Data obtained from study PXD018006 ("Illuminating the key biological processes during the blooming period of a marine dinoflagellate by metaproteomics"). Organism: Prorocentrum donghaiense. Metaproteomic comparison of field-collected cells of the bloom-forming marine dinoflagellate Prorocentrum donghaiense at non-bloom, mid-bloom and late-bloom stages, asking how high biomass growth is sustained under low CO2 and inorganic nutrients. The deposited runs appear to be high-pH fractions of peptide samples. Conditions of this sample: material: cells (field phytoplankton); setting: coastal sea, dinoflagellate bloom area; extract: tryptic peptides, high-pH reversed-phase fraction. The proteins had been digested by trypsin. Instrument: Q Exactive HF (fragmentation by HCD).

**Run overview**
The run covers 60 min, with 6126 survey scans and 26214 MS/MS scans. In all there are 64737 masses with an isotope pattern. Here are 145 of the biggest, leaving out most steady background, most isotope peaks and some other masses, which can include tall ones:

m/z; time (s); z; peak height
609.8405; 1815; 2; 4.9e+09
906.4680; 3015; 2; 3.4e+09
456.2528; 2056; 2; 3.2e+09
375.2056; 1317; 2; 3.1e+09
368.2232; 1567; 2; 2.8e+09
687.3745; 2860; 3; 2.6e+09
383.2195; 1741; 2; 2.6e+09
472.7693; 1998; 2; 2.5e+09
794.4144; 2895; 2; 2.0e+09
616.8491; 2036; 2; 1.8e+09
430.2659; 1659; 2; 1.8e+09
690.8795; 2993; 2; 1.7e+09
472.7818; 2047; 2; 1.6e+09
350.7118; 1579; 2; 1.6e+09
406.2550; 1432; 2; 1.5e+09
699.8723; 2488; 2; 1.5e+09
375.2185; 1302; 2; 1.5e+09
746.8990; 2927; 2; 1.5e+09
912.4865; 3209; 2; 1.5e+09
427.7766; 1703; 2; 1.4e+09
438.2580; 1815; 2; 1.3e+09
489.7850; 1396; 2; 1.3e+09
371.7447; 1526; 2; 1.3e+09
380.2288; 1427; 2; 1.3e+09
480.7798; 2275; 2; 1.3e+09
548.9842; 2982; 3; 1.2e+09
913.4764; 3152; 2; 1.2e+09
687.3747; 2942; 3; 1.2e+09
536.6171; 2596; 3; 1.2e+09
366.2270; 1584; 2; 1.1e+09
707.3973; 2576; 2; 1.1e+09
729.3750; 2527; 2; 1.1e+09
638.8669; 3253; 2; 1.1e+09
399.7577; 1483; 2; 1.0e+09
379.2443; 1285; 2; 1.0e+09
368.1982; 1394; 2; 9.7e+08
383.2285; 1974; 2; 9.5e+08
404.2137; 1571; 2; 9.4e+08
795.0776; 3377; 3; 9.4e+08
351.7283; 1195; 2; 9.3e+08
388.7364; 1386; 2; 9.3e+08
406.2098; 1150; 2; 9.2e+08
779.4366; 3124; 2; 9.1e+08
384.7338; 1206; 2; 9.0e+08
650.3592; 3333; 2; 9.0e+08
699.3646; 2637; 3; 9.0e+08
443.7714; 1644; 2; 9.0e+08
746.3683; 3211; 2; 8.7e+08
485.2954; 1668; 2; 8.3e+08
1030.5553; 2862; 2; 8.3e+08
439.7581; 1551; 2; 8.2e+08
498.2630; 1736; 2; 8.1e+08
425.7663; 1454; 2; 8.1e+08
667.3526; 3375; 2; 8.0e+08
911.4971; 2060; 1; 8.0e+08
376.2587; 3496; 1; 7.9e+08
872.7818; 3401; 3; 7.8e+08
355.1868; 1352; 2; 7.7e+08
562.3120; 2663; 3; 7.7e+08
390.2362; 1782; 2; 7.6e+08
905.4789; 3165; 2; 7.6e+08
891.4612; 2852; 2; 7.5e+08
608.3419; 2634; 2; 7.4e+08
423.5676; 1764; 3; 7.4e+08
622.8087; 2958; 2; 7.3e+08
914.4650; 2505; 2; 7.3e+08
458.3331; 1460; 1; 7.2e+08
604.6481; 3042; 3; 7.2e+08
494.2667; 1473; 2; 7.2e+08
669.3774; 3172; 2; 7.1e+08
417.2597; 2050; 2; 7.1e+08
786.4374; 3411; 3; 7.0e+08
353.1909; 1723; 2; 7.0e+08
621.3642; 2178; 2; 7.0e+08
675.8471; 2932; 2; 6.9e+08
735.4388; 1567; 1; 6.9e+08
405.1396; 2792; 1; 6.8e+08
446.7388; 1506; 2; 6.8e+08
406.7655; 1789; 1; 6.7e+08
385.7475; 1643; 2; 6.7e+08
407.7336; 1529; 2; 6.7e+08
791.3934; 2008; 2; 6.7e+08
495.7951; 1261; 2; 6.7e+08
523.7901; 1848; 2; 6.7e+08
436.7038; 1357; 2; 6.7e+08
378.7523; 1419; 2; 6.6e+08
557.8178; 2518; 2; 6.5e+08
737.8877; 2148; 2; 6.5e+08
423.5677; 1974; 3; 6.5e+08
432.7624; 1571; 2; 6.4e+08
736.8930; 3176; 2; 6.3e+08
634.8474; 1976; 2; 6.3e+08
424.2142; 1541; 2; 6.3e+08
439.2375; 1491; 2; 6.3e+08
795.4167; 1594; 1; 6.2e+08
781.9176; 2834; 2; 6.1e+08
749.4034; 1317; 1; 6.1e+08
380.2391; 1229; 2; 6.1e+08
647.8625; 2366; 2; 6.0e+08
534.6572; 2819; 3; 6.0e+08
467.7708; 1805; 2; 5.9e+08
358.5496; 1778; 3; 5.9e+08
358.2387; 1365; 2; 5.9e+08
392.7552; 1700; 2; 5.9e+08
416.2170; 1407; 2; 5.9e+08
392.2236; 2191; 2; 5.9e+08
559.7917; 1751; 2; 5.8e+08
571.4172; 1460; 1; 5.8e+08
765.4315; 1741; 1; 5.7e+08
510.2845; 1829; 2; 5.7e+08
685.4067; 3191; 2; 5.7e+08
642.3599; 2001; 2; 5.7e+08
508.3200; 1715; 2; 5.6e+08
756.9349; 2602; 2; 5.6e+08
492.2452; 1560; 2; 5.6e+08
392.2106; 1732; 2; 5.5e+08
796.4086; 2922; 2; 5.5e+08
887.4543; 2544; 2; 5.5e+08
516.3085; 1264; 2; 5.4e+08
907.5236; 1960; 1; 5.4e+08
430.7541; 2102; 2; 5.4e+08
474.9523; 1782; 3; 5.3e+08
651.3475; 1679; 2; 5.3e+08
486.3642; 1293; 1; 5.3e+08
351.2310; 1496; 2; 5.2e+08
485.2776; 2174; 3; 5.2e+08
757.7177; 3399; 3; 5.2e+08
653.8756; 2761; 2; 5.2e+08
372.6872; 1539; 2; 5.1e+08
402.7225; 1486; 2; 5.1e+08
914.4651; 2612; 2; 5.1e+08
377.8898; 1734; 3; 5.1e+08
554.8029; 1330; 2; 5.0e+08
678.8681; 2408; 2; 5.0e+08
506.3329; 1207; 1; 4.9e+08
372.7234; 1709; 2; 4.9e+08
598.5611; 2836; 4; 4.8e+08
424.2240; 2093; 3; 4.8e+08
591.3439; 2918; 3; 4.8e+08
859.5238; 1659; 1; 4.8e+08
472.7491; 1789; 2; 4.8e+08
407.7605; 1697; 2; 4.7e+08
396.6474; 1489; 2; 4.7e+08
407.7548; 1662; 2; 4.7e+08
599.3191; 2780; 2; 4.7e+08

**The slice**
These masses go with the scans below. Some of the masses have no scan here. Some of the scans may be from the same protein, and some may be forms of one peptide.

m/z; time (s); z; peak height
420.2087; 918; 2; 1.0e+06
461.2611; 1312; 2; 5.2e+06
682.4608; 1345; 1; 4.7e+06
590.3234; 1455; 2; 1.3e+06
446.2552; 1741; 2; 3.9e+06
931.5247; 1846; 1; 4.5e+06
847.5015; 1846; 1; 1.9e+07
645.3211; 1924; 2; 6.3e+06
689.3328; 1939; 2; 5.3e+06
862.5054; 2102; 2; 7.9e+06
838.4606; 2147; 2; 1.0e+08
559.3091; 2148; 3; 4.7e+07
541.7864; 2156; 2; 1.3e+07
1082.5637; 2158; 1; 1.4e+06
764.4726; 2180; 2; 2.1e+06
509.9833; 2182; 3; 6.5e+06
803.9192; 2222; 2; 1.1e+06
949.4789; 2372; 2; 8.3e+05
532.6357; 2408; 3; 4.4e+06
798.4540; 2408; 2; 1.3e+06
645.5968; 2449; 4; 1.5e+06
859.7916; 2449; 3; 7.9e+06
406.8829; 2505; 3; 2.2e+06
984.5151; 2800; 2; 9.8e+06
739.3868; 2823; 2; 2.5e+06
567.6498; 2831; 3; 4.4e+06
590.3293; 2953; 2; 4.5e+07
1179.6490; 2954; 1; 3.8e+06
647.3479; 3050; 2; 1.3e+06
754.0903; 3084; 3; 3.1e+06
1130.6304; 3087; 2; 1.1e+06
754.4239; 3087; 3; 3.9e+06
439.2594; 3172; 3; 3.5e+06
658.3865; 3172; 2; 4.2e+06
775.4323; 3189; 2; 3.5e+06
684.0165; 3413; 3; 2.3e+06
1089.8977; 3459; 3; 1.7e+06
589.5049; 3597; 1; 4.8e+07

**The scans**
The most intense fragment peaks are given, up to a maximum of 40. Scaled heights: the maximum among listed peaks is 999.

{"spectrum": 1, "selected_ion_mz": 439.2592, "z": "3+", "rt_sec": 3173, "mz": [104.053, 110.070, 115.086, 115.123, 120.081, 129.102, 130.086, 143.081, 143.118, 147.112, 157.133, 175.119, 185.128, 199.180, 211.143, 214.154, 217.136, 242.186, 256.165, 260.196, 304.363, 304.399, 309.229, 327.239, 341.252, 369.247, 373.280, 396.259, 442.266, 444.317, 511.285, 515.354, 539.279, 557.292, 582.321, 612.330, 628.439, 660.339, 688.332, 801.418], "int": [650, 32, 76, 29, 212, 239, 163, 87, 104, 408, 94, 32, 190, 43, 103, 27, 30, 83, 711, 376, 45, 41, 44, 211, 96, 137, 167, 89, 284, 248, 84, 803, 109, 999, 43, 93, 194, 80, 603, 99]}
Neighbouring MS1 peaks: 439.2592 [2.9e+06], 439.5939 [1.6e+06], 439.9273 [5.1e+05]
Proposed sequence: K[Methyl]AIDDMIAALLK [fairly high]
Protein: Uncharacterized protein (PCOR1329_LOCUS68749, A0ABN9WQN4, Prorocentrum cordatum)
Matched peaks:
557.292,b5
515.354,y5
256.165,internal IAA
104.053,Imm-M
688.332,b6
147.112,y1
260.196,y2
442.266,b4
444.317,y4
129.102,y1-H2O
327.239,b3
628.439,y6
185.128,internal AI
373.280,y3
130.086,y1-NH3
369.247,internal IAAL
539.279,b5-H2O
801.418,b7
157.133,internal AI-CO
143.081,internal AA
242.186,y2-H2O
660.339,a6
115.086,internal AA-CO
309.229,b3-H2O
115.123,a1
214.154,b2

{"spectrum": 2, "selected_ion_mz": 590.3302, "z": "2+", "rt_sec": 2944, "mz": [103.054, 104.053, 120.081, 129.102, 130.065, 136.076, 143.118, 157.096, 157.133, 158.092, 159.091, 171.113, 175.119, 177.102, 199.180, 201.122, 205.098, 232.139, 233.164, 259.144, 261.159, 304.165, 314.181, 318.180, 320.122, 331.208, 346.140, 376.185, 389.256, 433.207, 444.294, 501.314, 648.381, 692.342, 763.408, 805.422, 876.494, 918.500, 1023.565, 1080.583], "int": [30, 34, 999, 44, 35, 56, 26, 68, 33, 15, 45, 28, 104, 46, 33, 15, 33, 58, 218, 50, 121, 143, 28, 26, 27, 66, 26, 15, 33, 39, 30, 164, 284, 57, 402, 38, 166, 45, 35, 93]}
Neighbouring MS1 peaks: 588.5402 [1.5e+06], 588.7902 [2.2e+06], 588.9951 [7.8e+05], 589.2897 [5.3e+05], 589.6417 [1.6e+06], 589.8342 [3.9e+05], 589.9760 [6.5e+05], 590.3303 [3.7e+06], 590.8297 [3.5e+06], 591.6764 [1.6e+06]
Proposed sequence: VGFIDFGIVGR [high]
Protein: ABC1 atypical kinase-like domain-containing protein (PCOR1329_LOCUS33145, A0ABN9SW45, Prorocentrum cordatum)
Matched peaks:
120.081,Imm-F
763.408,y7
648.381,y6
233.164,internal FI-CO
876.494,y8
501.314,y5
304.165,b3
261.159,internal FI
175.119,y1
1080.583,y10
157.096,b2
331.208,y3
232.139,y2
177.102,internal GF-CO
129.102,a2
433.207,internal GFID
1023.565,y9
205.098,internal GF
444.294,y4
171.113,internal GI
314.181,y3-NH3
320.122,internal DFG
143.118,internal GI-CO
318.180,internal GFI
158.092,y1-NH3
376.185,internal FID

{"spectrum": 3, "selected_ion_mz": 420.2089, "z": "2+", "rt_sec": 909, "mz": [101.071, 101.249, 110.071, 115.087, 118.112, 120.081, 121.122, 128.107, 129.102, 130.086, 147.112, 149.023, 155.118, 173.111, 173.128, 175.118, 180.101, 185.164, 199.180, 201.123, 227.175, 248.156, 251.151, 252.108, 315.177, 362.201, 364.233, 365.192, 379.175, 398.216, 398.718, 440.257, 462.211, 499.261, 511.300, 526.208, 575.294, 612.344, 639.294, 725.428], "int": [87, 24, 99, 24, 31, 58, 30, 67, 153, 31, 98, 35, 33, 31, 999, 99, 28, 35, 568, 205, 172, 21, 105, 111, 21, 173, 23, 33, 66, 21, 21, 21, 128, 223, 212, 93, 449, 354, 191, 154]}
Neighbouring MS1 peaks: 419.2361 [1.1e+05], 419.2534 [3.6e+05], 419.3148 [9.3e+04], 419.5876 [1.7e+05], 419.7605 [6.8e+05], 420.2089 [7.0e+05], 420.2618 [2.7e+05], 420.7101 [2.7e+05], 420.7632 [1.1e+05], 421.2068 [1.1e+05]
Proposed sequence: not identified

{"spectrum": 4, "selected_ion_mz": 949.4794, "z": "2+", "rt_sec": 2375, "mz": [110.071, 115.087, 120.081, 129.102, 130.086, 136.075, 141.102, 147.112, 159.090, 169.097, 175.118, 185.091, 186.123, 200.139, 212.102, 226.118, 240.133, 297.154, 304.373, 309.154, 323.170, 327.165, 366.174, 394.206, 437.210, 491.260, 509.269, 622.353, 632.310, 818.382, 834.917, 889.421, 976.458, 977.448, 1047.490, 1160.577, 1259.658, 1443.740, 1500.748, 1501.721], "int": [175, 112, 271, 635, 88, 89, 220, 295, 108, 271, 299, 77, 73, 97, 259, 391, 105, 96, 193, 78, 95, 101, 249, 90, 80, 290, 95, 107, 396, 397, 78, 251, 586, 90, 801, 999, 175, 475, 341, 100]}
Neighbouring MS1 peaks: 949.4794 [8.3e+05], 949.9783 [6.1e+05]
Proposed sequence: ASAPAGPSVLASAWGNQASR [high]
Protein: 1,3-beta-glucan synthase (PCOR1329_LOCUS37473, A0ABN9TD17, Prorocentrum cordatum)
Matched peaks:
1160.577,y11
1047.490,y10
976.458,y9
1443.740,y14
818.382,y7
632.310,y6
226.118,internal PAG
1500.748,y15
175.118,y1
169.097,internal AP
212.102,b3-H2O
889.421,y8
141.102,internal AP-CO
1259.658,y12
159.090,Imm-W
240.133,internal APA
327.165,b4
297.154,internal APAG
323.170,internal PAGP
509.269,internal PAGPSV
437.210,b6-H2O
834.917,y17++
309.154,b4-H2O
185.091,internal PS

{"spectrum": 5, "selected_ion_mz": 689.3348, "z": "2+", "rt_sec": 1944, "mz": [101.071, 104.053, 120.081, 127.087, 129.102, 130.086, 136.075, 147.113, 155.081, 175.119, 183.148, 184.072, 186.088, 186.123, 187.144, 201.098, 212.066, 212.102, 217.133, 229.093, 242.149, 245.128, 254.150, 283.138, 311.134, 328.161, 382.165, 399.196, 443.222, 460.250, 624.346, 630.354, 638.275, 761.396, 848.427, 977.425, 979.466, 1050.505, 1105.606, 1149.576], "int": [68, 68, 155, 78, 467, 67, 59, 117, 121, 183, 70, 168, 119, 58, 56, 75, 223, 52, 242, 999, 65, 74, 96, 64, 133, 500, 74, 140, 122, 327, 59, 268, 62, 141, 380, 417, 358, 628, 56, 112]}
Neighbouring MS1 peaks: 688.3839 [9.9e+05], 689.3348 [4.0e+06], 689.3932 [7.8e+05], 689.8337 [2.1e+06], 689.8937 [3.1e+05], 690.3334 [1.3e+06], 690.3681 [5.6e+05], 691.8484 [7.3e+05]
Proposed sequence: NNVAMSMGLPTSR [high]
Protein: Uncharacterized protein (PCOR1329_LOCUS71152, A0ABN9WXW4, Prorocentrum cordatum)
Matched peaks:
229.093,b2
1050.505,y10
328.161,b3
848.427,y8
979.466,y9
460.250,y4
630.354,y6
212.066,b2-NH3
175.119,y1
761.396,y7
399.196,b4
311.134,b3-NH3
443.222,y4-NH3
1149.576,y11
201.098,a2
104.053,Imm-M

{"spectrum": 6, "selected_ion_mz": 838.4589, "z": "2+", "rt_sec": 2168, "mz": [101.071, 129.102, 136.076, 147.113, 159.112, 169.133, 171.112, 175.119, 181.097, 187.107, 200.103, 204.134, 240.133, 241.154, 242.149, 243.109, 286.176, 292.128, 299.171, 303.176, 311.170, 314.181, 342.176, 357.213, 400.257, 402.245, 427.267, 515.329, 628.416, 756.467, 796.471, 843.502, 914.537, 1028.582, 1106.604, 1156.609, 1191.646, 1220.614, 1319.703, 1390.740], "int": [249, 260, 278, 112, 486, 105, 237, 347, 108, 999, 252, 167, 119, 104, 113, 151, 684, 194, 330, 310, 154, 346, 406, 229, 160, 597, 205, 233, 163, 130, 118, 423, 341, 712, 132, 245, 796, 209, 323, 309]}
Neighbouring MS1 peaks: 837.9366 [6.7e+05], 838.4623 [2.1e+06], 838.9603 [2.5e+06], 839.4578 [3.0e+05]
Proposed sequence: SVVAQYNASQLIVQR [high]
Protein: a variant or close relative of Prohibitin (PCOR1329_LOCUS77453, A0ABN9XNS0, Prorocentrum cordatum)
Matched peaks:
187.107,b2
1191.646,y10
1028.582,y9
286.176,b3
402.245,y3
159.112,a2
843.502,y7
175.119,y1
914.537,y8
299.171,internal VAQ
1319.703,y11
303.176,y2
1390.740,y12
136.076,Imm-Y
200.103,internal AQ
101.071,Imm-Q
171.112,internal VA
515.329,y4
357.213,b4
292.128,internal QY
628.416,y5
756.467,y6
242.149,internal QL

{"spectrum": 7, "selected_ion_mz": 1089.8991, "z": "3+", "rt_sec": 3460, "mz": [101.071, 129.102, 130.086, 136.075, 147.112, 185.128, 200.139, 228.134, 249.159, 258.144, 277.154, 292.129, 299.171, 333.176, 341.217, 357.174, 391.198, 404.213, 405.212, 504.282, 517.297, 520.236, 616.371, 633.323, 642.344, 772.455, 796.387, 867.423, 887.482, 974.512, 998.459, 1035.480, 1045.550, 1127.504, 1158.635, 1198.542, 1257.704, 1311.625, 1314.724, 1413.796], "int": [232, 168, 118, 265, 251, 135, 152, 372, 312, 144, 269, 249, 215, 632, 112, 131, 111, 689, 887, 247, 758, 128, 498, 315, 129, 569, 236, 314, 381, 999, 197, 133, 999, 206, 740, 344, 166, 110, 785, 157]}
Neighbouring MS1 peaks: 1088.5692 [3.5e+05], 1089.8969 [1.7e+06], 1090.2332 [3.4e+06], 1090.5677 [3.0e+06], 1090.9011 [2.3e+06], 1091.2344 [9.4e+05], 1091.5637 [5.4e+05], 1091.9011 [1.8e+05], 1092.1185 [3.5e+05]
Proposed sequence: LYQVEYAM[Oxidation]EAINLAGSTVGVLAADGVVLAGEK [fairly high]
Protein: Proteasome subunit alpha type (PCOR1329_LOCUS74606, A0ABN9XD43, Prorocentrum cordatum)
Matched peaks:
405.212,b3
517.297,y5
404.213,y4
333.176,y3
772.455,y8
616.371,y6
887.482,y9
228.134,internal QV
633.323,b5
867.423,b7
249.159,a2
277.154,b2
136.075,Imm-Y
147.112,y1
292.129,internal YQ
504.282,b4
796.387,b6
101.071,Imm-Q
299.171,internal AIN
129.102,y1-H2O
200.139,internal QV-CO
258.144,y2-H2O
185.128,internal AI
357.174,internal QVE
520.236,internal YQVE
130.086,y1-NH3
341.217,internal INL
391.198,internal YQV

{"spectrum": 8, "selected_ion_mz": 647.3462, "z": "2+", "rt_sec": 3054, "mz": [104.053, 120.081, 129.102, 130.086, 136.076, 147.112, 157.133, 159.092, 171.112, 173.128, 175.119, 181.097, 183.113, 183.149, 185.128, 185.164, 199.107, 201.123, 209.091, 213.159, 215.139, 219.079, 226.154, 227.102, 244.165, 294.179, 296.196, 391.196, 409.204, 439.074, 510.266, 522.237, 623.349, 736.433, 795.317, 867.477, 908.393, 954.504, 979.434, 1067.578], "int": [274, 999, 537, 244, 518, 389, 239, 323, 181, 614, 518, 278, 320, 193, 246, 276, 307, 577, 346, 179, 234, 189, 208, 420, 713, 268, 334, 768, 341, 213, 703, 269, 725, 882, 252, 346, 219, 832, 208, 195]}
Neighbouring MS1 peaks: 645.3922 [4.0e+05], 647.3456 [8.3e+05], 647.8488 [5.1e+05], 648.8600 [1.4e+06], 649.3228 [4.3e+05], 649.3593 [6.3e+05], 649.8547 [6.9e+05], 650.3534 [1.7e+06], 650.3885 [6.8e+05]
Proposed sequence: EPISMLISTFR [high]
Protein: Protein xylosyltransferase (PCOR1329_LOCUS78058, A0ABN9XMD3, Prorocentrum cordatum)
Matched peaks:
120.081,Imm-F
736.433,y6
954.504,y8
623.349,y5
510.266,y4
173.128,internal IS-CO
201.123,internal IS
175.119,y1
227.102,b2
209.091,b2-H2O
867.477,y7
409.204,b4-H2O
183.113,internal IS-H2O
199.107,a2
104.053,Imm-M
219.079,internal SM

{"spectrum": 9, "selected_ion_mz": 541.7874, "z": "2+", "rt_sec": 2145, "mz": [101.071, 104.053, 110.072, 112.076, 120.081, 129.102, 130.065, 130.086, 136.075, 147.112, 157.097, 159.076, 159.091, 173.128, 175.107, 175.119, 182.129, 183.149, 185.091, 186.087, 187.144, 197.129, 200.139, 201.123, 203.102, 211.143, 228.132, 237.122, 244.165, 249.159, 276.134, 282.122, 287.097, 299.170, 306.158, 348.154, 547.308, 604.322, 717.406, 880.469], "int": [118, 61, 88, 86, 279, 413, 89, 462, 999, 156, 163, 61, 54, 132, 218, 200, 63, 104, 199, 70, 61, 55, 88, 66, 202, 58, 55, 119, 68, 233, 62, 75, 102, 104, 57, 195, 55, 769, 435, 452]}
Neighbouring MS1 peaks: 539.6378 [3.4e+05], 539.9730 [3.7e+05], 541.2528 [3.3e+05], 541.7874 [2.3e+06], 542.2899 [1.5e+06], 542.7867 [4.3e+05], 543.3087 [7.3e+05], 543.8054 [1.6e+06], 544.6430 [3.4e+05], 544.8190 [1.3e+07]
Proposed sequence: TTYIGQLMR [high]
Protein: SAM-dependent MTase RsmB/NOP-type domain-containing protein (PCOR1329_LOCUS6616, A0ABN9Q3M5, Prorocentrum cordatum)
Matched peaks:
136.075,Imm-Y
604.322,y5
880.469,y7
717.406,y6
175.107,a2
203.102,b2
175.119,y1
185.091,b2-H2O
348.154,b3-H2O
101.071,Imm-Q
299.170,internal IGQ
186.087,internal GQ
104.053,Imm-M
306.158,y2

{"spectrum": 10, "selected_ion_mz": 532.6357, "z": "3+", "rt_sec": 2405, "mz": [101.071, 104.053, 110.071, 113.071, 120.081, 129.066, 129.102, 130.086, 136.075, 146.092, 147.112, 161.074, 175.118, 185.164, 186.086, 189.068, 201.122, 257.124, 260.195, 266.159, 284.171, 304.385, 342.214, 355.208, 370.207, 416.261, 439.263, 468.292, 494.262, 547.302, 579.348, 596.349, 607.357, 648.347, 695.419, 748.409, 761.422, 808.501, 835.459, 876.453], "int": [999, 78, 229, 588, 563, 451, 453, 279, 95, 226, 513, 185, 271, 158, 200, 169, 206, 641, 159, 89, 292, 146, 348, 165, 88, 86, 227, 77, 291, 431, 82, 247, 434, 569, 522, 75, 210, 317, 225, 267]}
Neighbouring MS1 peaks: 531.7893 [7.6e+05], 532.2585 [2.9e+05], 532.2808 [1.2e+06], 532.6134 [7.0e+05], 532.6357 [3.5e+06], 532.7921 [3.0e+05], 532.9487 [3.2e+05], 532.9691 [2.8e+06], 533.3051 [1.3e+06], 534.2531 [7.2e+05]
Proposed sequence: KAAAPPALDLTMQLR [high]
Protein: Uncharacterized protein (PCOR1329_LOCUS65263, A0ABN9XRI3, Prorocentrum cordatum)
Matched peaks:
101.071,Imm-Q
648.347,y5
607.357,b7
547.302,y4
342.214,b4
494.262,internal PPALD
175.118,y1
876.453,y7
439.263,b5
835.459,b9
761.422,y6
416.261,y3
104.053,Imm-M

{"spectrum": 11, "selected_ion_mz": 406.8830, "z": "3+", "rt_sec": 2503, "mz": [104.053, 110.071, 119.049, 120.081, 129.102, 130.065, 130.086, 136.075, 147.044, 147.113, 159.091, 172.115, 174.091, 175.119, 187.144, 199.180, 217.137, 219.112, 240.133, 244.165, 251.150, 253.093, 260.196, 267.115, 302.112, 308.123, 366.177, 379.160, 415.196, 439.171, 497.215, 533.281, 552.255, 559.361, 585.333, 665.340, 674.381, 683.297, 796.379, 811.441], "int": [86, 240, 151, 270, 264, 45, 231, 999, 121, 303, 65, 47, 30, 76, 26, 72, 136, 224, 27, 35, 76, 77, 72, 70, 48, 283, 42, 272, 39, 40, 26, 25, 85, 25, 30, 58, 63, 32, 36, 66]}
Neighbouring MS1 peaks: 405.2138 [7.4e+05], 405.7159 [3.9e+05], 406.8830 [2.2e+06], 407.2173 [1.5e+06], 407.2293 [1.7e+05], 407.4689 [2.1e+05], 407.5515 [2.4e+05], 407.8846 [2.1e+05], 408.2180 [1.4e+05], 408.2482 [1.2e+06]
Proposed sequence: YMLHDWLIK [high]
Protein: Hexosyltransferase (PCOR1329_LOCUS56302, A0ABN9VB56, Prorocentrum cordatum)
Matched peaks:
136.075,Imm-Y
147.113,y1
129.102,y1-H2O
110.071,Imm-H
130.086,y1-NH3
104.053,Imm-M
552.255,internal LHDW
253.093,internal HD
251.150,internal LH
260.196,y2
267.115,a2
811.441,y6
159.091,Imm-W
674.381,y5
302.112,internal DW
366.177,internal LHD
439.171,internal HDW
415.196,internal DWL
497.215,internal MLHD
187.144,y3++
559.361,y4

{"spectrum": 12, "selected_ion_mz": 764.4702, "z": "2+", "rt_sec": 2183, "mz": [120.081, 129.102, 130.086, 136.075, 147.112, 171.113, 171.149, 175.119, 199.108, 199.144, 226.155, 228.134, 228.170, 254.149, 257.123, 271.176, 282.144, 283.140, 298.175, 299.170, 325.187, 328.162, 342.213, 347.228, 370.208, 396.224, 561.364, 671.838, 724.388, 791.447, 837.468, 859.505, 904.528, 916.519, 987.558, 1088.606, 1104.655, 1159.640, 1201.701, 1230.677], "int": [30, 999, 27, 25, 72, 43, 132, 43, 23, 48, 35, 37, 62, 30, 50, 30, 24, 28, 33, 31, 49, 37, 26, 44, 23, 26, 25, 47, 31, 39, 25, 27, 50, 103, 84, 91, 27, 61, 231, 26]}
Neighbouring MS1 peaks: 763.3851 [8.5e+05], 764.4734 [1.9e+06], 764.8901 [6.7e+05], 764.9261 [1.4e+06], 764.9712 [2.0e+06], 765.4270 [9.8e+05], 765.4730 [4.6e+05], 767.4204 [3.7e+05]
Proposed sequence: VVKPTVLTETLSIK [high]
Protein: EF-hand domain-containing protein (PCOR1329_LOCUS20562, A0ABN9RJ33, Prorocentrum cordatum)
Matched peaks:
129.102,y1-H2O
1201.701,y11
171.149,a2
147.112,y1
904.528,y8
199.144,b2
347.228,y3
791.447,y7
298.175,internal PTV
1104.655,y10
130.086,y1-NH3
396.224,y7++
561.364,y5

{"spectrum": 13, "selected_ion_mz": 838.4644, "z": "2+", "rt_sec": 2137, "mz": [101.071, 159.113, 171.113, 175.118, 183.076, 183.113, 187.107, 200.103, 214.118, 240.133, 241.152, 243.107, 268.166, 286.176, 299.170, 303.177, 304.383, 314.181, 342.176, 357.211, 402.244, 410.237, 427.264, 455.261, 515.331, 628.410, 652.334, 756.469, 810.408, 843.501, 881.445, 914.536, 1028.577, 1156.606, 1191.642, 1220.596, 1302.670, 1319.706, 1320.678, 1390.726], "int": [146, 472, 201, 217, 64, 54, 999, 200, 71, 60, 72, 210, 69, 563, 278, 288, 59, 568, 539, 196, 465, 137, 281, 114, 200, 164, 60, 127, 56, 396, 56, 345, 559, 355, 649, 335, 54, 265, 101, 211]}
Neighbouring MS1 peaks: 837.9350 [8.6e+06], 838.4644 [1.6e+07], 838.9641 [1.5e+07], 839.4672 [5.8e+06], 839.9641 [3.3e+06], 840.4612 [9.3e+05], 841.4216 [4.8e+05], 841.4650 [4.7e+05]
Same precursor as scan 6. The peaks in common include that scan's y5, y6, y7, y8, y9, y10, y11 and y12.
Proposed sequence: SVVAQYNASQLIVQR [fairly high]
Protein: a variant or close relative of Prohibitin (PCOR1329_LOCUS77453, A0ABN9XNS0, Prorocentrum cordatum)
Matched peaks:
187.107,b2
1191.642,y10
286.176,b3
1028.577,y9
159.113,a2
402.244,y3
843.501,y7
914.536,y8
303.177,y2
299.170,internal VAQ
1319.706,y11
175.118,y1
1390.726,y12
171.113,internal VA
200.103,internal AQ
515.331,y4
357.211,b4
628.410,y5
101.071,Imm-Q
756.469,y6
268.166,b3-H2O
1302.670,y11-NH3

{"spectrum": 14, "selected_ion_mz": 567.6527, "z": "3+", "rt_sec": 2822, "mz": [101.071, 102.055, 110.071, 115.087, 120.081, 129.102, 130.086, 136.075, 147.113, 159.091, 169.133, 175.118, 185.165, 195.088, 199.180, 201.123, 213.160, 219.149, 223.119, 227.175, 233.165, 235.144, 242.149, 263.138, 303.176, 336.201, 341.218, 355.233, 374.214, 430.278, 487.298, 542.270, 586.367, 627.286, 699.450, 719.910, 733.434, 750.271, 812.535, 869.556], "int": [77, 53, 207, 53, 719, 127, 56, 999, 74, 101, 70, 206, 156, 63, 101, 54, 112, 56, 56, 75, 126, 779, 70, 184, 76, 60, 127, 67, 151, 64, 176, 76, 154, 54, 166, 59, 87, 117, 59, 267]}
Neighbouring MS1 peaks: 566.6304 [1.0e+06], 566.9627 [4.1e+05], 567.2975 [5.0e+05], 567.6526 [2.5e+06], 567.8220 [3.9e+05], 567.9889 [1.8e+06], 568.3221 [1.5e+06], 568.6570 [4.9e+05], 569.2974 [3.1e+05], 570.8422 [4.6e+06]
Proposed sequence: YVFLDGHGIIVLAAGR [medium]
Matched peaks:
136.075,Imm-Y
235.144,a2
120.081,Imm-F
869.556,y9
110.071,Imm-H
175.118,y1
263.138,b2
487.298,y5
699.450,y7
185.165,internal IV-CO
586.367,y6
374.214,y4
213.160,internal IV
199.180,internal II-CO
303.176,y3
227.175,internal II
355.233,internal VLAA
195.088,internal GH
812.535,y8
719.910,y14++

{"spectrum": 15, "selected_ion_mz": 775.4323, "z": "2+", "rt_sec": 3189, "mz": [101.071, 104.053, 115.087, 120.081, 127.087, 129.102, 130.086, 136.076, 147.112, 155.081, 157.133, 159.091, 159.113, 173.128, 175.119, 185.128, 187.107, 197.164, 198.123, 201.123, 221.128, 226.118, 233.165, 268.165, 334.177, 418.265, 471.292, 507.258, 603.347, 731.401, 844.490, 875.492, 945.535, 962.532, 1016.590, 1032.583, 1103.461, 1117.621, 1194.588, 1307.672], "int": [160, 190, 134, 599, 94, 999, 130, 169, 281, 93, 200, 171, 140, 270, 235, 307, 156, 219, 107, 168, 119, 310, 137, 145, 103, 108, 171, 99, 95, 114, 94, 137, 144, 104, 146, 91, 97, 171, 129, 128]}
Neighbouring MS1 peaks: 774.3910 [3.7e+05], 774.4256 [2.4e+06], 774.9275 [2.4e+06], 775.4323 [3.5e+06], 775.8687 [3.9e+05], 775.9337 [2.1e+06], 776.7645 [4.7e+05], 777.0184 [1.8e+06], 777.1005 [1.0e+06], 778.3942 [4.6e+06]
Proposed sequence: LATFTATLQSVLER [high]
Protein: Mechanosensitive ion channel MscS domain-containing protein (PCOR1329_LOCUS63603, A0ABN9W333, Prorocentrum cordatum)
Matched peaks:
120.081,Imm-F
185.128,b2
175.119,y1
157.133,a2
1117.621,y10
101.071,Imm-Q
268.165,b3-H2O
945.535,y8
731.401,y6
603.347,y5
844.490,y7

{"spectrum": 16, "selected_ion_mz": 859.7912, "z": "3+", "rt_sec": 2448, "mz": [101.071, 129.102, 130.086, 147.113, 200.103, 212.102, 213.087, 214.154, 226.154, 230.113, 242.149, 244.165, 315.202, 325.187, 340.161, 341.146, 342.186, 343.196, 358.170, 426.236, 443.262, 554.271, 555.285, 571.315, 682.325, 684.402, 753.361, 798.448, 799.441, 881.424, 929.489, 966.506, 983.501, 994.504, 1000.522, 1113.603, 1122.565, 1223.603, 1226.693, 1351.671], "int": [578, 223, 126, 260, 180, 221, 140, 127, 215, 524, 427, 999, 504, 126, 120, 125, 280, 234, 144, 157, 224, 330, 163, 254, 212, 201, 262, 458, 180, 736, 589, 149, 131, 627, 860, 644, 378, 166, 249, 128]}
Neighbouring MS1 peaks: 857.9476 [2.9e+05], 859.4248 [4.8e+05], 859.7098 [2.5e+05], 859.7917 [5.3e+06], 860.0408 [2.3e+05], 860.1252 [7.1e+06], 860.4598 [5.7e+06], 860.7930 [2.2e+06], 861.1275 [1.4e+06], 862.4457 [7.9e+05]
Proposed sequence: ANRPDQAQLQTQLLAMNLQQAPK [high]
Protein: Clathrin heavy chain (PCOR1329_LOCUS2501, A0ABN9PJC1, Prorocentrum cordatum)
Matched peaks:
244.165,y2
1000.522,y9
881.424,b8
1113.603,y10
994.504,b9
929.489,y8
101.071,Imm-Q
230.113,internal QT
315.202,y3
798.448,y7
242.149,internal QL
1122.565,b10
554.271,b5
342.186,b3
753.361,b7
147.113,y1
571.315,y5
1226.693,y11
343.196,internal LQT
443.262,y4
129.102,y1-H2O
212.102,internal QT-H2O
226.154,y2-H2O
682.325,b6
684.402,y6
200.103,internal QA
1223.603,b11
426.236,y4-NH3
966.506,a9
358.170,internal QTQ
213.087,internal PD
983.501,y9-NH3
1351.671,b12
214.154,internal QL-CO
325.187,internal LQT-H2O
130.086,y1-NH3
341.146,internal PDQ
340.161,internal QTQ-H2O

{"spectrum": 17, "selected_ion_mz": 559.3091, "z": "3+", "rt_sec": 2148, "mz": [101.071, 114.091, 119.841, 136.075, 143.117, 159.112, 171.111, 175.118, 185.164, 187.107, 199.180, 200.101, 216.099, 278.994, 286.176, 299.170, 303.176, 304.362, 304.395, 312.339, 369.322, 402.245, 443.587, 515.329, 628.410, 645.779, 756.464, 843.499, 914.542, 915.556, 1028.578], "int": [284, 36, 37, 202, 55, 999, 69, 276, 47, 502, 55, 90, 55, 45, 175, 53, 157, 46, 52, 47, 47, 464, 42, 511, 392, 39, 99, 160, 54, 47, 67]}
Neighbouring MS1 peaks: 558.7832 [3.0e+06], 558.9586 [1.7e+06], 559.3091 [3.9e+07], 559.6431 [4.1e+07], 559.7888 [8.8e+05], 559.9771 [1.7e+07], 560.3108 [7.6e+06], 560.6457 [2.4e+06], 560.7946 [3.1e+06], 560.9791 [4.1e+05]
Same neutral mass as scan 6, at another charge and at about the same time. Shared peaks include scan 6's y2, y3, y4, y5, y6, y7, y8 and y9.
Proposed sequence: SVVAQYNASQLIVQR [high]
Protein: a variant or close relative of Prohibitin (PCOR1329_LOCUS77453, A0ABN9XNS0, Prorocentrum cordatum)
Matched peaks:
159.112,a2
515.329,y4
187.107,b2
402.245,y3
628.410,y5
101.071,Imm-Q
175.118,y1
136.075,Imm-Y
286.176,b3
843.499,y7
303.176,y2
756.464,y6
200.101,internal AQ
171.111,internal VA
1028.578,y9
143.117,internal VA-CO
216.099,internal SQ
914.542,y8
299.170,internal VAQ

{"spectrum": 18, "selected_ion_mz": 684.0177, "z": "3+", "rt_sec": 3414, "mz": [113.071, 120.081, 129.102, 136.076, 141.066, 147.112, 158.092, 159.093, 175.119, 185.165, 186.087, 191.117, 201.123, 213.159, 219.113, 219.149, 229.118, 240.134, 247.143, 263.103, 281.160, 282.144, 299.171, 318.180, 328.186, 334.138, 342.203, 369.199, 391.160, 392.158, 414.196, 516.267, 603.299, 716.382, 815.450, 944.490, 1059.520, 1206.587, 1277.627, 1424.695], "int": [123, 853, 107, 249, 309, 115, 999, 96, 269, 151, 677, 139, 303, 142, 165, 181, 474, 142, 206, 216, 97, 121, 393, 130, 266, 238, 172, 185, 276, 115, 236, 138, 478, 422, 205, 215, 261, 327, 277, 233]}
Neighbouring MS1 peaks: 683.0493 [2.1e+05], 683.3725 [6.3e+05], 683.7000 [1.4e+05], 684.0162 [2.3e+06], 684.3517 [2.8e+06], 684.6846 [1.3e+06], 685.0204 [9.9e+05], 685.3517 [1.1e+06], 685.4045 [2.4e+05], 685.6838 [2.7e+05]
Proposed sequence: NALDIVFAFDEVISFGHR [high]
Protein: Coatomer subunit delta (PCOR1329_LOCUS25487, A0ABN9S0V0, Prorocentrum cordatum)
Matched peaks:
158.092,a2
120.081,Imm-F
186.087,b2
603.299,y5
229.118,internal LD
716.382,y6
299.171,b3
1206.587,y10
201.123,internal IS
1277.627,y11
175.119,y1
328.186,internal DIV
1059.520,y9
334.138,internal AFD
414.196,b4
1424.695,y12
263.103,internal FD
944.490,y8
247.143,internal VF
815.450,y7
369.199,y3
219.149,internal VF-CO
342.203,internal LDI
219.113,internal FA
185.165,internal IV-CO
213.159,internal IV
191.117,internal FA-CO
516.267,y4
318.180,internal VFA
282.144,b3-NH3
281.160,b3-H2O
159.093,a2 iso1

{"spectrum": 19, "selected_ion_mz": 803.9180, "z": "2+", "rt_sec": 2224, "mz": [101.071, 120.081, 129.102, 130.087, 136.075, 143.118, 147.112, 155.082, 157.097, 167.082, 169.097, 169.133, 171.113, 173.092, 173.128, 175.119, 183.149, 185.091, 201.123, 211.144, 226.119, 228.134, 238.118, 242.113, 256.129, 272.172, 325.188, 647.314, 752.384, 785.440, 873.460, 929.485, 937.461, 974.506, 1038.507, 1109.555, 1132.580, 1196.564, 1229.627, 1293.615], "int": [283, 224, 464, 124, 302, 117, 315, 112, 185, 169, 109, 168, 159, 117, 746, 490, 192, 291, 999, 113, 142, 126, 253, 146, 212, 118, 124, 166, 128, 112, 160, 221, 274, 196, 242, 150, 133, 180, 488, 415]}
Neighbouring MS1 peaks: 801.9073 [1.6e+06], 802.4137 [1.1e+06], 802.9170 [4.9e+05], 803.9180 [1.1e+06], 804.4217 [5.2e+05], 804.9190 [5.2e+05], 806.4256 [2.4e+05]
Proposed sequence: SILPSATGQSM[Oxidation]LMVR [low] / SILPSATGQSMLM[Oxidation]VR [low]
Localization is not certain.
Protein: Mei2-like C-terminal RNA recognition motif domain-containing protein (PCOR1329_LOCUS42192, A0ABN9TTF9, Prorocentrum cordatum)
Matched peaks, assuming the first:
201.123,b2
173.128,a2
175.119,y1
1229.627,y12-CH4SO
1293.615,y12
101.071,Imm-Q
937.461,y8
238.118,internal PSA-H2O
1038.507,y9
256.129,internal PSA
974.506,y9-CH4SO
1196.564,y11
647.314,y12++
873.460,y8-CH4SO
1109.555,y10
1132.580,y11-CH4SO
752.384,y6

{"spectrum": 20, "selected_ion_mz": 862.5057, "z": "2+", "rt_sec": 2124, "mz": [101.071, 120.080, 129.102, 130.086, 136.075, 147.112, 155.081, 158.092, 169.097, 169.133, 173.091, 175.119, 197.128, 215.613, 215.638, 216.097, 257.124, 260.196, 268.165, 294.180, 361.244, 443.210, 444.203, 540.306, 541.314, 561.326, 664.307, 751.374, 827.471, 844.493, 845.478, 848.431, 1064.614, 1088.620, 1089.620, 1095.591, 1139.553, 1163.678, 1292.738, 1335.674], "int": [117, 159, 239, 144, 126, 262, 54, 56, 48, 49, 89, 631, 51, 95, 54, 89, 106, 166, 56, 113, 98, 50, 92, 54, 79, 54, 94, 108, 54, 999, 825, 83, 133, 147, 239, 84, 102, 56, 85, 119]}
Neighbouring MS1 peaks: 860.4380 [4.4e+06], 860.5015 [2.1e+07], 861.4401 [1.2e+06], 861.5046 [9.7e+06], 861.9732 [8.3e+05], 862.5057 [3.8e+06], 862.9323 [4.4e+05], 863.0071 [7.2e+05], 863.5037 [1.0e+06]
Proposed sequence: RIVAVTGPQAAVEATLK [fairly high]
Protein: Alanine--tRNA ligase (PCOR1329_LOCUS26152, A0ABN9S382, Prorocentrum cordatum)
Matched peaks:
147.112,y1
129.102,y1-H2O
260.196,y2
130.086,y1-NH3
1064.614,b11
101.071,Imm-Q
361.244,y3
1292.738,b13
1163.678,b12
561.326,y5

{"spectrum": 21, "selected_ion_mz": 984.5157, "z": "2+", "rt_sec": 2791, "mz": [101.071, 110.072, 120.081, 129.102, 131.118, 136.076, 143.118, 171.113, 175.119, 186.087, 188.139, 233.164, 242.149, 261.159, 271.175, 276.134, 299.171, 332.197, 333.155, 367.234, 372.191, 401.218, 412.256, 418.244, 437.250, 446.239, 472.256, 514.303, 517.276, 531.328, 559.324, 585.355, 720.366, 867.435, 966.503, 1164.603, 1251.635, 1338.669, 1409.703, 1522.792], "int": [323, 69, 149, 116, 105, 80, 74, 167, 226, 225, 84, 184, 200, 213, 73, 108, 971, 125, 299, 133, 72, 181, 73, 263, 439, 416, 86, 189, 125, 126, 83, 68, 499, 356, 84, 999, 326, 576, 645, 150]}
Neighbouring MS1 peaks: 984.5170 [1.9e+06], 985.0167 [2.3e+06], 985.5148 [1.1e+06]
Proposed sequence: LGQFIASSPTVFPAN[Deamidated]YVR [high]
Protein: ABC1 atypical kinase-like domain-containing protein (PCOR1329_LOCUS33145, A0ABN9SW45, Prorocentrum cordatum)
Matched peaks:
1164.603,y10
299.171,b3
1409.703,y13
1338.669,y12
720.366,y6
437.250,y3
446.239,b4
867.435,y7
1251.635,y11
101.071,Imm-Q
333.155,internal GQF
418.244,a4
175.119,y1
186.087,internal GQ
261.159,internal FI
233.164,internal FI-CO
171.113,b2
1522.792,y14
120.081,Imm-F
531.328,a5
332.197,internal FIA
276.134,internal QF
966.503,y8
559.324,b5
136.076,Imm-Y
143.118,a2
271.175,a3

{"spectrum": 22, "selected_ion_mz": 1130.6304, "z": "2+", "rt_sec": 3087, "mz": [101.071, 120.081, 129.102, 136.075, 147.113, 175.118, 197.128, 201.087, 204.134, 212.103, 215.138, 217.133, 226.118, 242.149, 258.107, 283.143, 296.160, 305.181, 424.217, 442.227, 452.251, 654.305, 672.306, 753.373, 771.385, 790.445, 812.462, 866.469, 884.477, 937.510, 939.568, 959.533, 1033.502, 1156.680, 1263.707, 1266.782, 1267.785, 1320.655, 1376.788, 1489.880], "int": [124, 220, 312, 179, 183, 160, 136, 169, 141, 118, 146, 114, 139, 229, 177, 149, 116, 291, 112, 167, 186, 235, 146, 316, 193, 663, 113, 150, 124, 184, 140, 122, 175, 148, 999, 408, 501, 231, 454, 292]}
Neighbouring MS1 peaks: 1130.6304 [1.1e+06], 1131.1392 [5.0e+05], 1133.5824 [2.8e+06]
Proposed sequence: EALQETVILPTKFPQLFTGK [high]
Protein: Vesicle-fusing ATPase (PCOR1329_LOCUS28784, A0ABN9SFM1, Prorocentrum cordatum)
Matched peaks:
1263.707,y11
790.445,y7
1376.788,y12
753.373,b7-H2O
129.102,y1-H2O
1489.880,y13
305.181,y3
654.305,b6-H2O
242.149,internal LQ
120.081,Imm-F
771.385,b7
452.251,y4
937.510,y8
147.113,y1
258.107,internal QE
201.087,b2
442.227,b4
866.469,b8-H2O
204.134,y2
226.118,internal PQ
101.071,Imm-Q
884.477,b8
296.160,b3-H2O
424.217,b4-H2O

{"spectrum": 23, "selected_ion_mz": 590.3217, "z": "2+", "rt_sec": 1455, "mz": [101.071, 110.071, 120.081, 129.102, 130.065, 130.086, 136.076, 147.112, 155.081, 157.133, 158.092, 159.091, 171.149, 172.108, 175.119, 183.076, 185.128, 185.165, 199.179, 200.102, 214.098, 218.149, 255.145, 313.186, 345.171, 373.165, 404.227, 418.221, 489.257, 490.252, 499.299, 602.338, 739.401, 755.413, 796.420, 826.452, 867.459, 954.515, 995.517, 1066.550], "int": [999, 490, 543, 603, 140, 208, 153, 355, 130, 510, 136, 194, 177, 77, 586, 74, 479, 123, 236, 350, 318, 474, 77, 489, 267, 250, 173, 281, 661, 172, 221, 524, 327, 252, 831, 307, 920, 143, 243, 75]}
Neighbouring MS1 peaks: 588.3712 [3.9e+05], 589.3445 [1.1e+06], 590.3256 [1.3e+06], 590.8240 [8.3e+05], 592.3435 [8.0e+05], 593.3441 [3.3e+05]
Proposed sequence: LAQAGHLAGWR [high]
Protein: Uncharacterized protein (PCOR1329_LOCUS60549, A0ABN9VRD3, Prorocentrum cordatum)
Matched peaks:
101.071,Imm-Q
867.459,y8
796.420,y7
489.257,y4
175.119,y1
602.338,y5
157.133,a2
110.071,Imm-H
313.186,b3
185.128,b2
200.102,internal AQ
739.401,y6
418.221,y3
995.517,y9
159.091,Imm-W
158.092,y1-NH3
172.108,internal AQ-CO
1066.550,y10

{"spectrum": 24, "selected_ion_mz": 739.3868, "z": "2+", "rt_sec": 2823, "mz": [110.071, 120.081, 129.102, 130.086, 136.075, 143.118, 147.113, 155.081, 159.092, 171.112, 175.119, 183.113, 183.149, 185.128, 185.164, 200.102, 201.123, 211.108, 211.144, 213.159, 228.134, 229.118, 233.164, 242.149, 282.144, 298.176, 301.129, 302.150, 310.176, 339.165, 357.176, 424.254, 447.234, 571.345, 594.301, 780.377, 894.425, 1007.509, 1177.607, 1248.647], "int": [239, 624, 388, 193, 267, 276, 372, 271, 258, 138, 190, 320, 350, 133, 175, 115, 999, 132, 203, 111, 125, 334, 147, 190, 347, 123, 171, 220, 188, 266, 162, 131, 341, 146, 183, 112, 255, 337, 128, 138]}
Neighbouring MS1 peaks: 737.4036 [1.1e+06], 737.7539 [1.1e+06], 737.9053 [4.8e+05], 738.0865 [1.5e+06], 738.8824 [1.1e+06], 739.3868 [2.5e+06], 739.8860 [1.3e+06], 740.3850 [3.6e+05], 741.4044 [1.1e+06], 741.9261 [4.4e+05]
Proposed sequence: EVAGIINWFHYK via the M+1 peak [high]
Protein: Uncharacterized protein (PCOR1329_LOCUS60549, A0ABN9VRD3, Prorocentrum cordatum)
Matched peaks:
201.123,a2
120.081,Imm-F
129.102,y1-H2O
147.113,y1
282.144,b3-H2O
447.234,y3
1007.509,y7
229.118,b2
143.118,internal VA-CO
136.075,Imm-Y
339.165,b4-H2O
159.092,Imm-W
894.425,y6
110.071,Imm-H
130.086,y1-NH3
242.149,internal AGI
310.176,y2
594.301,y4
301.129,internal NW
357.176,b4
1248.647,y10
171.112,internal VA
211.108,b2-H2O
1177.607,y9
228.134,internal IN
780.377,y5

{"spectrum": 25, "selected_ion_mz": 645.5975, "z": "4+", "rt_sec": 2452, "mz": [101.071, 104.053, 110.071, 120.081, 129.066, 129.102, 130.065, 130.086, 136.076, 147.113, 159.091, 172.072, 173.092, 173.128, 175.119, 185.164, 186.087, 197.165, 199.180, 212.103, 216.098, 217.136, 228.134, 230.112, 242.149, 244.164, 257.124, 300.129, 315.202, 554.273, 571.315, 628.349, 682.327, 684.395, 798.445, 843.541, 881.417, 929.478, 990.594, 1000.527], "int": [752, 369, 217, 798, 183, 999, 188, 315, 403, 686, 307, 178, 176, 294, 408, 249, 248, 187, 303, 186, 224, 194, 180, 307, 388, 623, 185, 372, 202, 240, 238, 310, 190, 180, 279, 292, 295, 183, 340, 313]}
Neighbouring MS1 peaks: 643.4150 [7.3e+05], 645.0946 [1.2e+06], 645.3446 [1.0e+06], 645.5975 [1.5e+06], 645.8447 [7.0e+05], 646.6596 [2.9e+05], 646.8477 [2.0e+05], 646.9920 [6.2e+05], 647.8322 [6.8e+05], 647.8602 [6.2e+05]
Proposed sequence: ANRPDQAQLQTQLLAMNLQQAPK via the M+2 peak [high]
Protein: Clathrin heavy chain (PCOR1329_LOCUS2501, A0ABN9PJC1, Prorocentrum cordatum)
Matched peaks:
129.102,y1-H2O
101.071,Imm-Q
147.113,y1
244.164,y2
104.053,Imm-M
130.086,y1-NH3
1000.527,y9
881.417,b8
798.445,y7
186.087,b2
554.273,b5
571.315,y5
315.202,y3
682.327,b6
929.478,y8
684.395,y6

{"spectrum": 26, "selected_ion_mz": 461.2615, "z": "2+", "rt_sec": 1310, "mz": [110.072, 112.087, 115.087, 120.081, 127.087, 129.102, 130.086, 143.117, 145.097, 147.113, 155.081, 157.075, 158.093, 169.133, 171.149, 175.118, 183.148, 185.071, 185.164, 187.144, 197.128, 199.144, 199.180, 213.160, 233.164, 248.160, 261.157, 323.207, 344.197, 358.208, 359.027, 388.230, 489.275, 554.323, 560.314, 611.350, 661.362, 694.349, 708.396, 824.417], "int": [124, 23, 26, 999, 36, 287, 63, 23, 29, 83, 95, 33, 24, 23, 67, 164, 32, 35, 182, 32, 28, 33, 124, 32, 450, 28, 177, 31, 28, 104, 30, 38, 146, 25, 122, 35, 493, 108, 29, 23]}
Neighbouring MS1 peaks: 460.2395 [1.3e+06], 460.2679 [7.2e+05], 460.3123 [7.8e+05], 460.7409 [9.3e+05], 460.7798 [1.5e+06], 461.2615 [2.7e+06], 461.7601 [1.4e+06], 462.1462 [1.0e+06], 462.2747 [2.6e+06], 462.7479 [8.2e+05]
Proposed sequence: FLTATAAAR [fairly high]
Protein: UVR domain-containing protein (PCOR1329_LOCUS49796, A0ABN9UM77, Prorocentrum cordatum)
Matched peaks:
120.081,Imm-F
661.362,y7
233.164,a2
261.157,b2
175.118,y1
489.275,y5
560.314,y6
388.230,y4
344.197,b3-H2O
158.093,y1-NH3
112.087,Imm-R-NH3

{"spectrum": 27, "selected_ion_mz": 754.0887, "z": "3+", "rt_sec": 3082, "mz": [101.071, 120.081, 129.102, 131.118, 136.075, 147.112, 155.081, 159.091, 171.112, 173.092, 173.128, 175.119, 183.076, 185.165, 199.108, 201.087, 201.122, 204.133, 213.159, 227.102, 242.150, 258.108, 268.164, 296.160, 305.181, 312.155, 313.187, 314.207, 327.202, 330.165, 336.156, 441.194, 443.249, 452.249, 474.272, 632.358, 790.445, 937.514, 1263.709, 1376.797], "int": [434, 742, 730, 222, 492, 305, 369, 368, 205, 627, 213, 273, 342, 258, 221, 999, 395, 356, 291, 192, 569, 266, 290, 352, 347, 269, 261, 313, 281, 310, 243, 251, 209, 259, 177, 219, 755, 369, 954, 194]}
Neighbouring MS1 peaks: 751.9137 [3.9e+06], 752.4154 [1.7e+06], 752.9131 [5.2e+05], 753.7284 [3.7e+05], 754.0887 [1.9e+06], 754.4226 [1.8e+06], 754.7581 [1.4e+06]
Same neutral mass as scan 22, in a different charge state and at about the same time. Recurring here: scan 22's y1, y2, y3, y4, y7, y8, y11 and y12.
Proposed sequence: EALQETVILPTKFPQLFTGK [fairly high]
Protein: Vesicle-fusing ATPase (PCOR1329_LOCUS28784, A0ABN9SFM1, Prorocentrum cordatum)
Matched peaks:
201.087,b2
1263.709,y11
790.445,y7
120.081,Imm-F
129.102,y1-H2O
173.092,a2
242.150,internal LQ
101.071,Imm-Q
201.122,internal TV
937.514,y8
204.133,y2
296.160,b3-H2O
305.181,y3
183.076,b2-H2O
314.207,internal TVI
330.165,internal ETV
147.112,y1
213.159,internal VI
327.202,internal PTK
312.155,internal ETV-H2O
258.108,internal QE
313.187,internal ALQ
452.249,y4
185.165,internal VI-CO
199.108,internal PT
632.358,y11++
173.128,internal TV-CO
443.249,internal ETVI
171.112,internal PT-CO
1376.797,y12
474.272,internal PTKF

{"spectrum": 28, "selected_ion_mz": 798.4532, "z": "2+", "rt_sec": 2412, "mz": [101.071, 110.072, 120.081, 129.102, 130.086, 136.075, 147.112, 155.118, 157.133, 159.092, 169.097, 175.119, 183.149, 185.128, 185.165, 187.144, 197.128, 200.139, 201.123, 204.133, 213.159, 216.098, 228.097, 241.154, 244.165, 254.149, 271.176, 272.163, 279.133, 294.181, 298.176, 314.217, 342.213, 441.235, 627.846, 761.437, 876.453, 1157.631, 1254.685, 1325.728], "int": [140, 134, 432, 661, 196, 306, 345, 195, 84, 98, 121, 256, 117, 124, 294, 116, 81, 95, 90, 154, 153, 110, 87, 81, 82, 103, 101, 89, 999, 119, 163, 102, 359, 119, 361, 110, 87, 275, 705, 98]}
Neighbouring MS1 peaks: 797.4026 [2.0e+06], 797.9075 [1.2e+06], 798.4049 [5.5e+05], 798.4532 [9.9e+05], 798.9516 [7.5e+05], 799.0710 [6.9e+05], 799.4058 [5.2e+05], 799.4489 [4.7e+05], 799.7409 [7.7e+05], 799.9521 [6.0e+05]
Same neutral mass as scan 10, at another charge and at about the same time. The peaks in common include scan 10's b4, y1, y6 and y7.
Proposed sequence: KAAAPPALDLTMQLR [high]
Protein: Uncharacterized protein (PCOR1329_LOCUS65263, A0ABN9XRI3, Prorocentrum cordatum)
Matched peaks:
1254.685,y11
627.846,y11++
342.213,b4
1157.631,y10
175.119,y1
101.071,Imm-Q
761.437,y6
254.149,b3-NH3
314.217,a4
271.176,b3
1325.728,y12
200.139,b2
876.453,y7

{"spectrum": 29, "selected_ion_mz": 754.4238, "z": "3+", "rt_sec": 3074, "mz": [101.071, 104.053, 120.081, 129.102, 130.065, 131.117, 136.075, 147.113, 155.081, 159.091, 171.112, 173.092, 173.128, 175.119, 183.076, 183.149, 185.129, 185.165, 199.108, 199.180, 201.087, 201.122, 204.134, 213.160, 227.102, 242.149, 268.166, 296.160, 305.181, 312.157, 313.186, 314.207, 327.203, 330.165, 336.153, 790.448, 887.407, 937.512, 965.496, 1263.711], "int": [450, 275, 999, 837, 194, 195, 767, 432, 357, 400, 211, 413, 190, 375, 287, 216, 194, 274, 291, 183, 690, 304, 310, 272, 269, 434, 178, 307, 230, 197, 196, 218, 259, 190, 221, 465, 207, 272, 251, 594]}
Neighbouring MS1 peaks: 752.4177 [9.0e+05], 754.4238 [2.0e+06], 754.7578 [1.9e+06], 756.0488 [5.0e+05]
Proposed sequence: EALQETVILPTKFPQLFTGK via the M+1 peak [fairly high]
Protein: Vesicle-fusing ATPase (PCOR1329_LOCUS28784, A0ABN9SFM1, Prorocentrum cordatum)
Matched peaks:
120.081,Imm-F
129.102,y1-H2O
201.087,b2
1263.711,y11
790.448,y7
101.071,Imm-Q
147.113,y1
173.092,a2
204.134,y2
296.160,b3-H2O
183.076,b2-H2O
937.512,y8
327.203,internal PTK
305.181,y3
314.207,internal TVI
312.157,internal ETV-H2O
313.186,internal ALQ
330.165,internal ETV

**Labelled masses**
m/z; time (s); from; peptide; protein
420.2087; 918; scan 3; unknown; -
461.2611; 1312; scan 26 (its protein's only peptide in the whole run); FLTATAAAR; UVR domain-containing protein (A0ABN9UM77) (rests on one peptide)
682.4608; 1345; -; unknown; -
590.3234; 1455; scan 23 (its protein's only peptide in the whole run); LAQAGHLAGWR; Uncharacterized protein (A0ABN9VRD3) (rests on one peptide)
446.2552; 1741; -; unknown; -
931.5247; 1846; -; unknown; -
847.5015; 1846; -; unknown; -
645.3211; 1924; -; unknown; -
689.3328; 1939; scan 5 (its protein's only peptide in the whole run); NNVAMSMGLPTSR; Uncharacterized protein (A0ABN9WXW4) (rests on one peptide)
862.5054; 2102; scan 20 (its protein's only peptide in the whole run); RIVAVTGPQAAVEATLK; Alanine--tRNA ligase (A0ABN9S382) (rests on one peptide)
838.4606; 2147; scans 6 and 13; SVVAQYNASQLIVQR; a variant or close relative of Prohibitin (A0ABN9XNS0)
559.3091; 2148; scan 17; SVVAQYNASQLIVQR; a variant or close relative of Prohibitin (A0ABN9XNS0)
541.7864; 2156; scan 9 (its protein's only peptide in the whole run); TTYIGQLMR; SAM-dependent MTase RsmB/NOP-type domain-containing protein (A0ABN9Q3M5) (rests on one peptide)
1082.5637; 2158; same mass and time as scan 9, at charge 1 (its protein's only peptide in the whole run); TTYIGQLMR; SAM-dependent MTase RsmB/NOP-type domain-containing protein (A0ABN9Q3M5) (rests on one peptide)
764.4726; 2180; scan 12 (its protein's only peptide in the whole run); VVKPTVLTETLSIK; EF-hand domain-containing protein (A0ABN9RJ33) (rests on one peptide)
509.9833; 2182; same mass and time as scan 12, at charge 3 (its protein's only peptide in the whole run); VVKPTVLTETLSIK; EF-hand domain-containing protein (A0ABN9RJ33) (rests on one peptide)
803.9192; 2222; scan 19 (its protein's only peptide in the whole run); SILPSATGQSM[Oxidation]LMVR (site uncertain); Mei2-like C-terminal RNA recognition motif domain-containing protein (A0ABN9TTF9) (rests on one peptide)
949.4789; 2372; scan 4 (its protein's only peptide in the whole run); ASAPAGPSVLASAWGNQASR; 1,3-beta-glucan synthase (A0ABN9TD17) (rests on one peptide)
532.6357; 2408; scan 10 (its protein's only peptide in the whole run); KAAAPPALDLTMQLR; Uncharacterized protein (A0ABN9XRI3) (rests on one peptide)
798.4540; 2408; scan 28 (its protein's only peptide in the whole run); KAAAPPALDLTMQLR; Uncharacterized protein (A0ABN9XRI3) (rests on one peptide)
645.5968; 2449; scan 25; ANRPDQAQLQTQLLAMNLQQAPK via the M+2 peak; Clathrin heavy chain (A0ABN9PJC1)
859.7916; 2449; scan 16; ANRPDQAQLQTQLLAMNLQQAPK; Clathrin heavy chain (A0ABN9PJC1)
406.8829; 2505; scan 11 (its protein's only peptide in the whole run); YMLHDWLIK; Hexosyltransferase (A0ABN9VB56) (rests on one peptide)
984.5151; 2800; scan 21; LGQFIASSPTVFPAN[Deamidated]YVR; ABC1 atypical kinase-like domain-containing protein (A0ABN9SW45)
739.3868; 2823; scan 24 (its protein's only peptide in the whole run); EVAGIINWFHYK via the M+1 peak; Uncharacterized protein (A0ABN9VRD3) (rests on one peptide)
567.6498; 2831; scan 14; YVFLDGHGIIVLAAGR (uncertain); -
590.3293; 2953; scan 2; VGFIDFGIVGR; ABC1 atypical kinase-like domain-containing protein (A0ABN9SW45)
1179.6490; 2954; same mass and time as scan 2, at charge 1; VGFIDFGIVGR; ABC1 atypical kinase-like domain-containing protein (A0ABN9SW45)
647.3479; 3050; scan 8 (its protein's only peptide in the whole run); EPISMLISTFR; Protein xylosyltransferase (A0ABN9XMD3) (rests on one peptide)
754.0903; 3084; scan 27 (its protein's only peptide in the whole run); EALQETVILPTKFPQLFTGK; Vesicle-fusing ATPase (A0ABN9SFM1) (rests on one peptide)
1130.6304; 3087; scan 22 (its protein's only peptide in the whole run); EALQETVILPTKFPQLFTGK; Vesicle-fusing ATPase (A0ABN9SFM1) (rests on one peptide)
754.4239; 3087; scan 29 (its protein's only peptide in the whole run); EALQETVILPTKFPQLFTGK via the M+1 peak; Vesicle-fusing ATPase (A0ABN9SFM1) (rests on one peptide)
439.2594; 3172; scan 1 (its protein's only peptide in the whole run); K[Methyl]AIDDMIAALLK; Uncharacterized protein (A0ABN9WQN4) (rests on one peptide)
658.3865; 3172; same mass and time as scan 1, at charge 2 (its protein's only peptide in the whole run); K[Methyl]AIDDMIAALLK; Uncharacterized protein (A0ABN9WQN4) (rests on one peptide)
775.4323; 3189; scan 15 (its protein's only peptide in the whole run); LATFTATLQSVLER; Mechanosensitive ion channel MscS domain-containing protein (A0ABN9W333) (rests on one peptide)
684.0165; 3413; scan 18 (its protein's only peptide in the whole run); NALDIVFAFDEVISFGHR; Coatomer subunit delta (A0ABN9S0V0) (rests on one peptide)
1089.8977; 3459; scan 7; LYQVEYAM[Oxidation]EAINLAGSTVGVLAADGVVLAGEK; Proteasome subunit alpha type (A0ABN9XD43)
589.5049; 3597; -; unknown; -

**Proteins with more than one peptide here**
- Scans 2 and 21: 2 peptides of ABC1 atypical kinase-like domain-containing protein (PCOR1329_LOCUS33145, A0ABN9SW45, Prorocentrum cordatum). These scans cover residues 155-172 and 388-398 of its 560 residues.
- Scans 23 and 24: 2 peptides of Uncharacterized protein (PCOR1329_LOCUS60549, A0ABN9VRD3, Prorocentrum cordatum). These scans cover residues 284-295 and 474-484 of its 713 residues.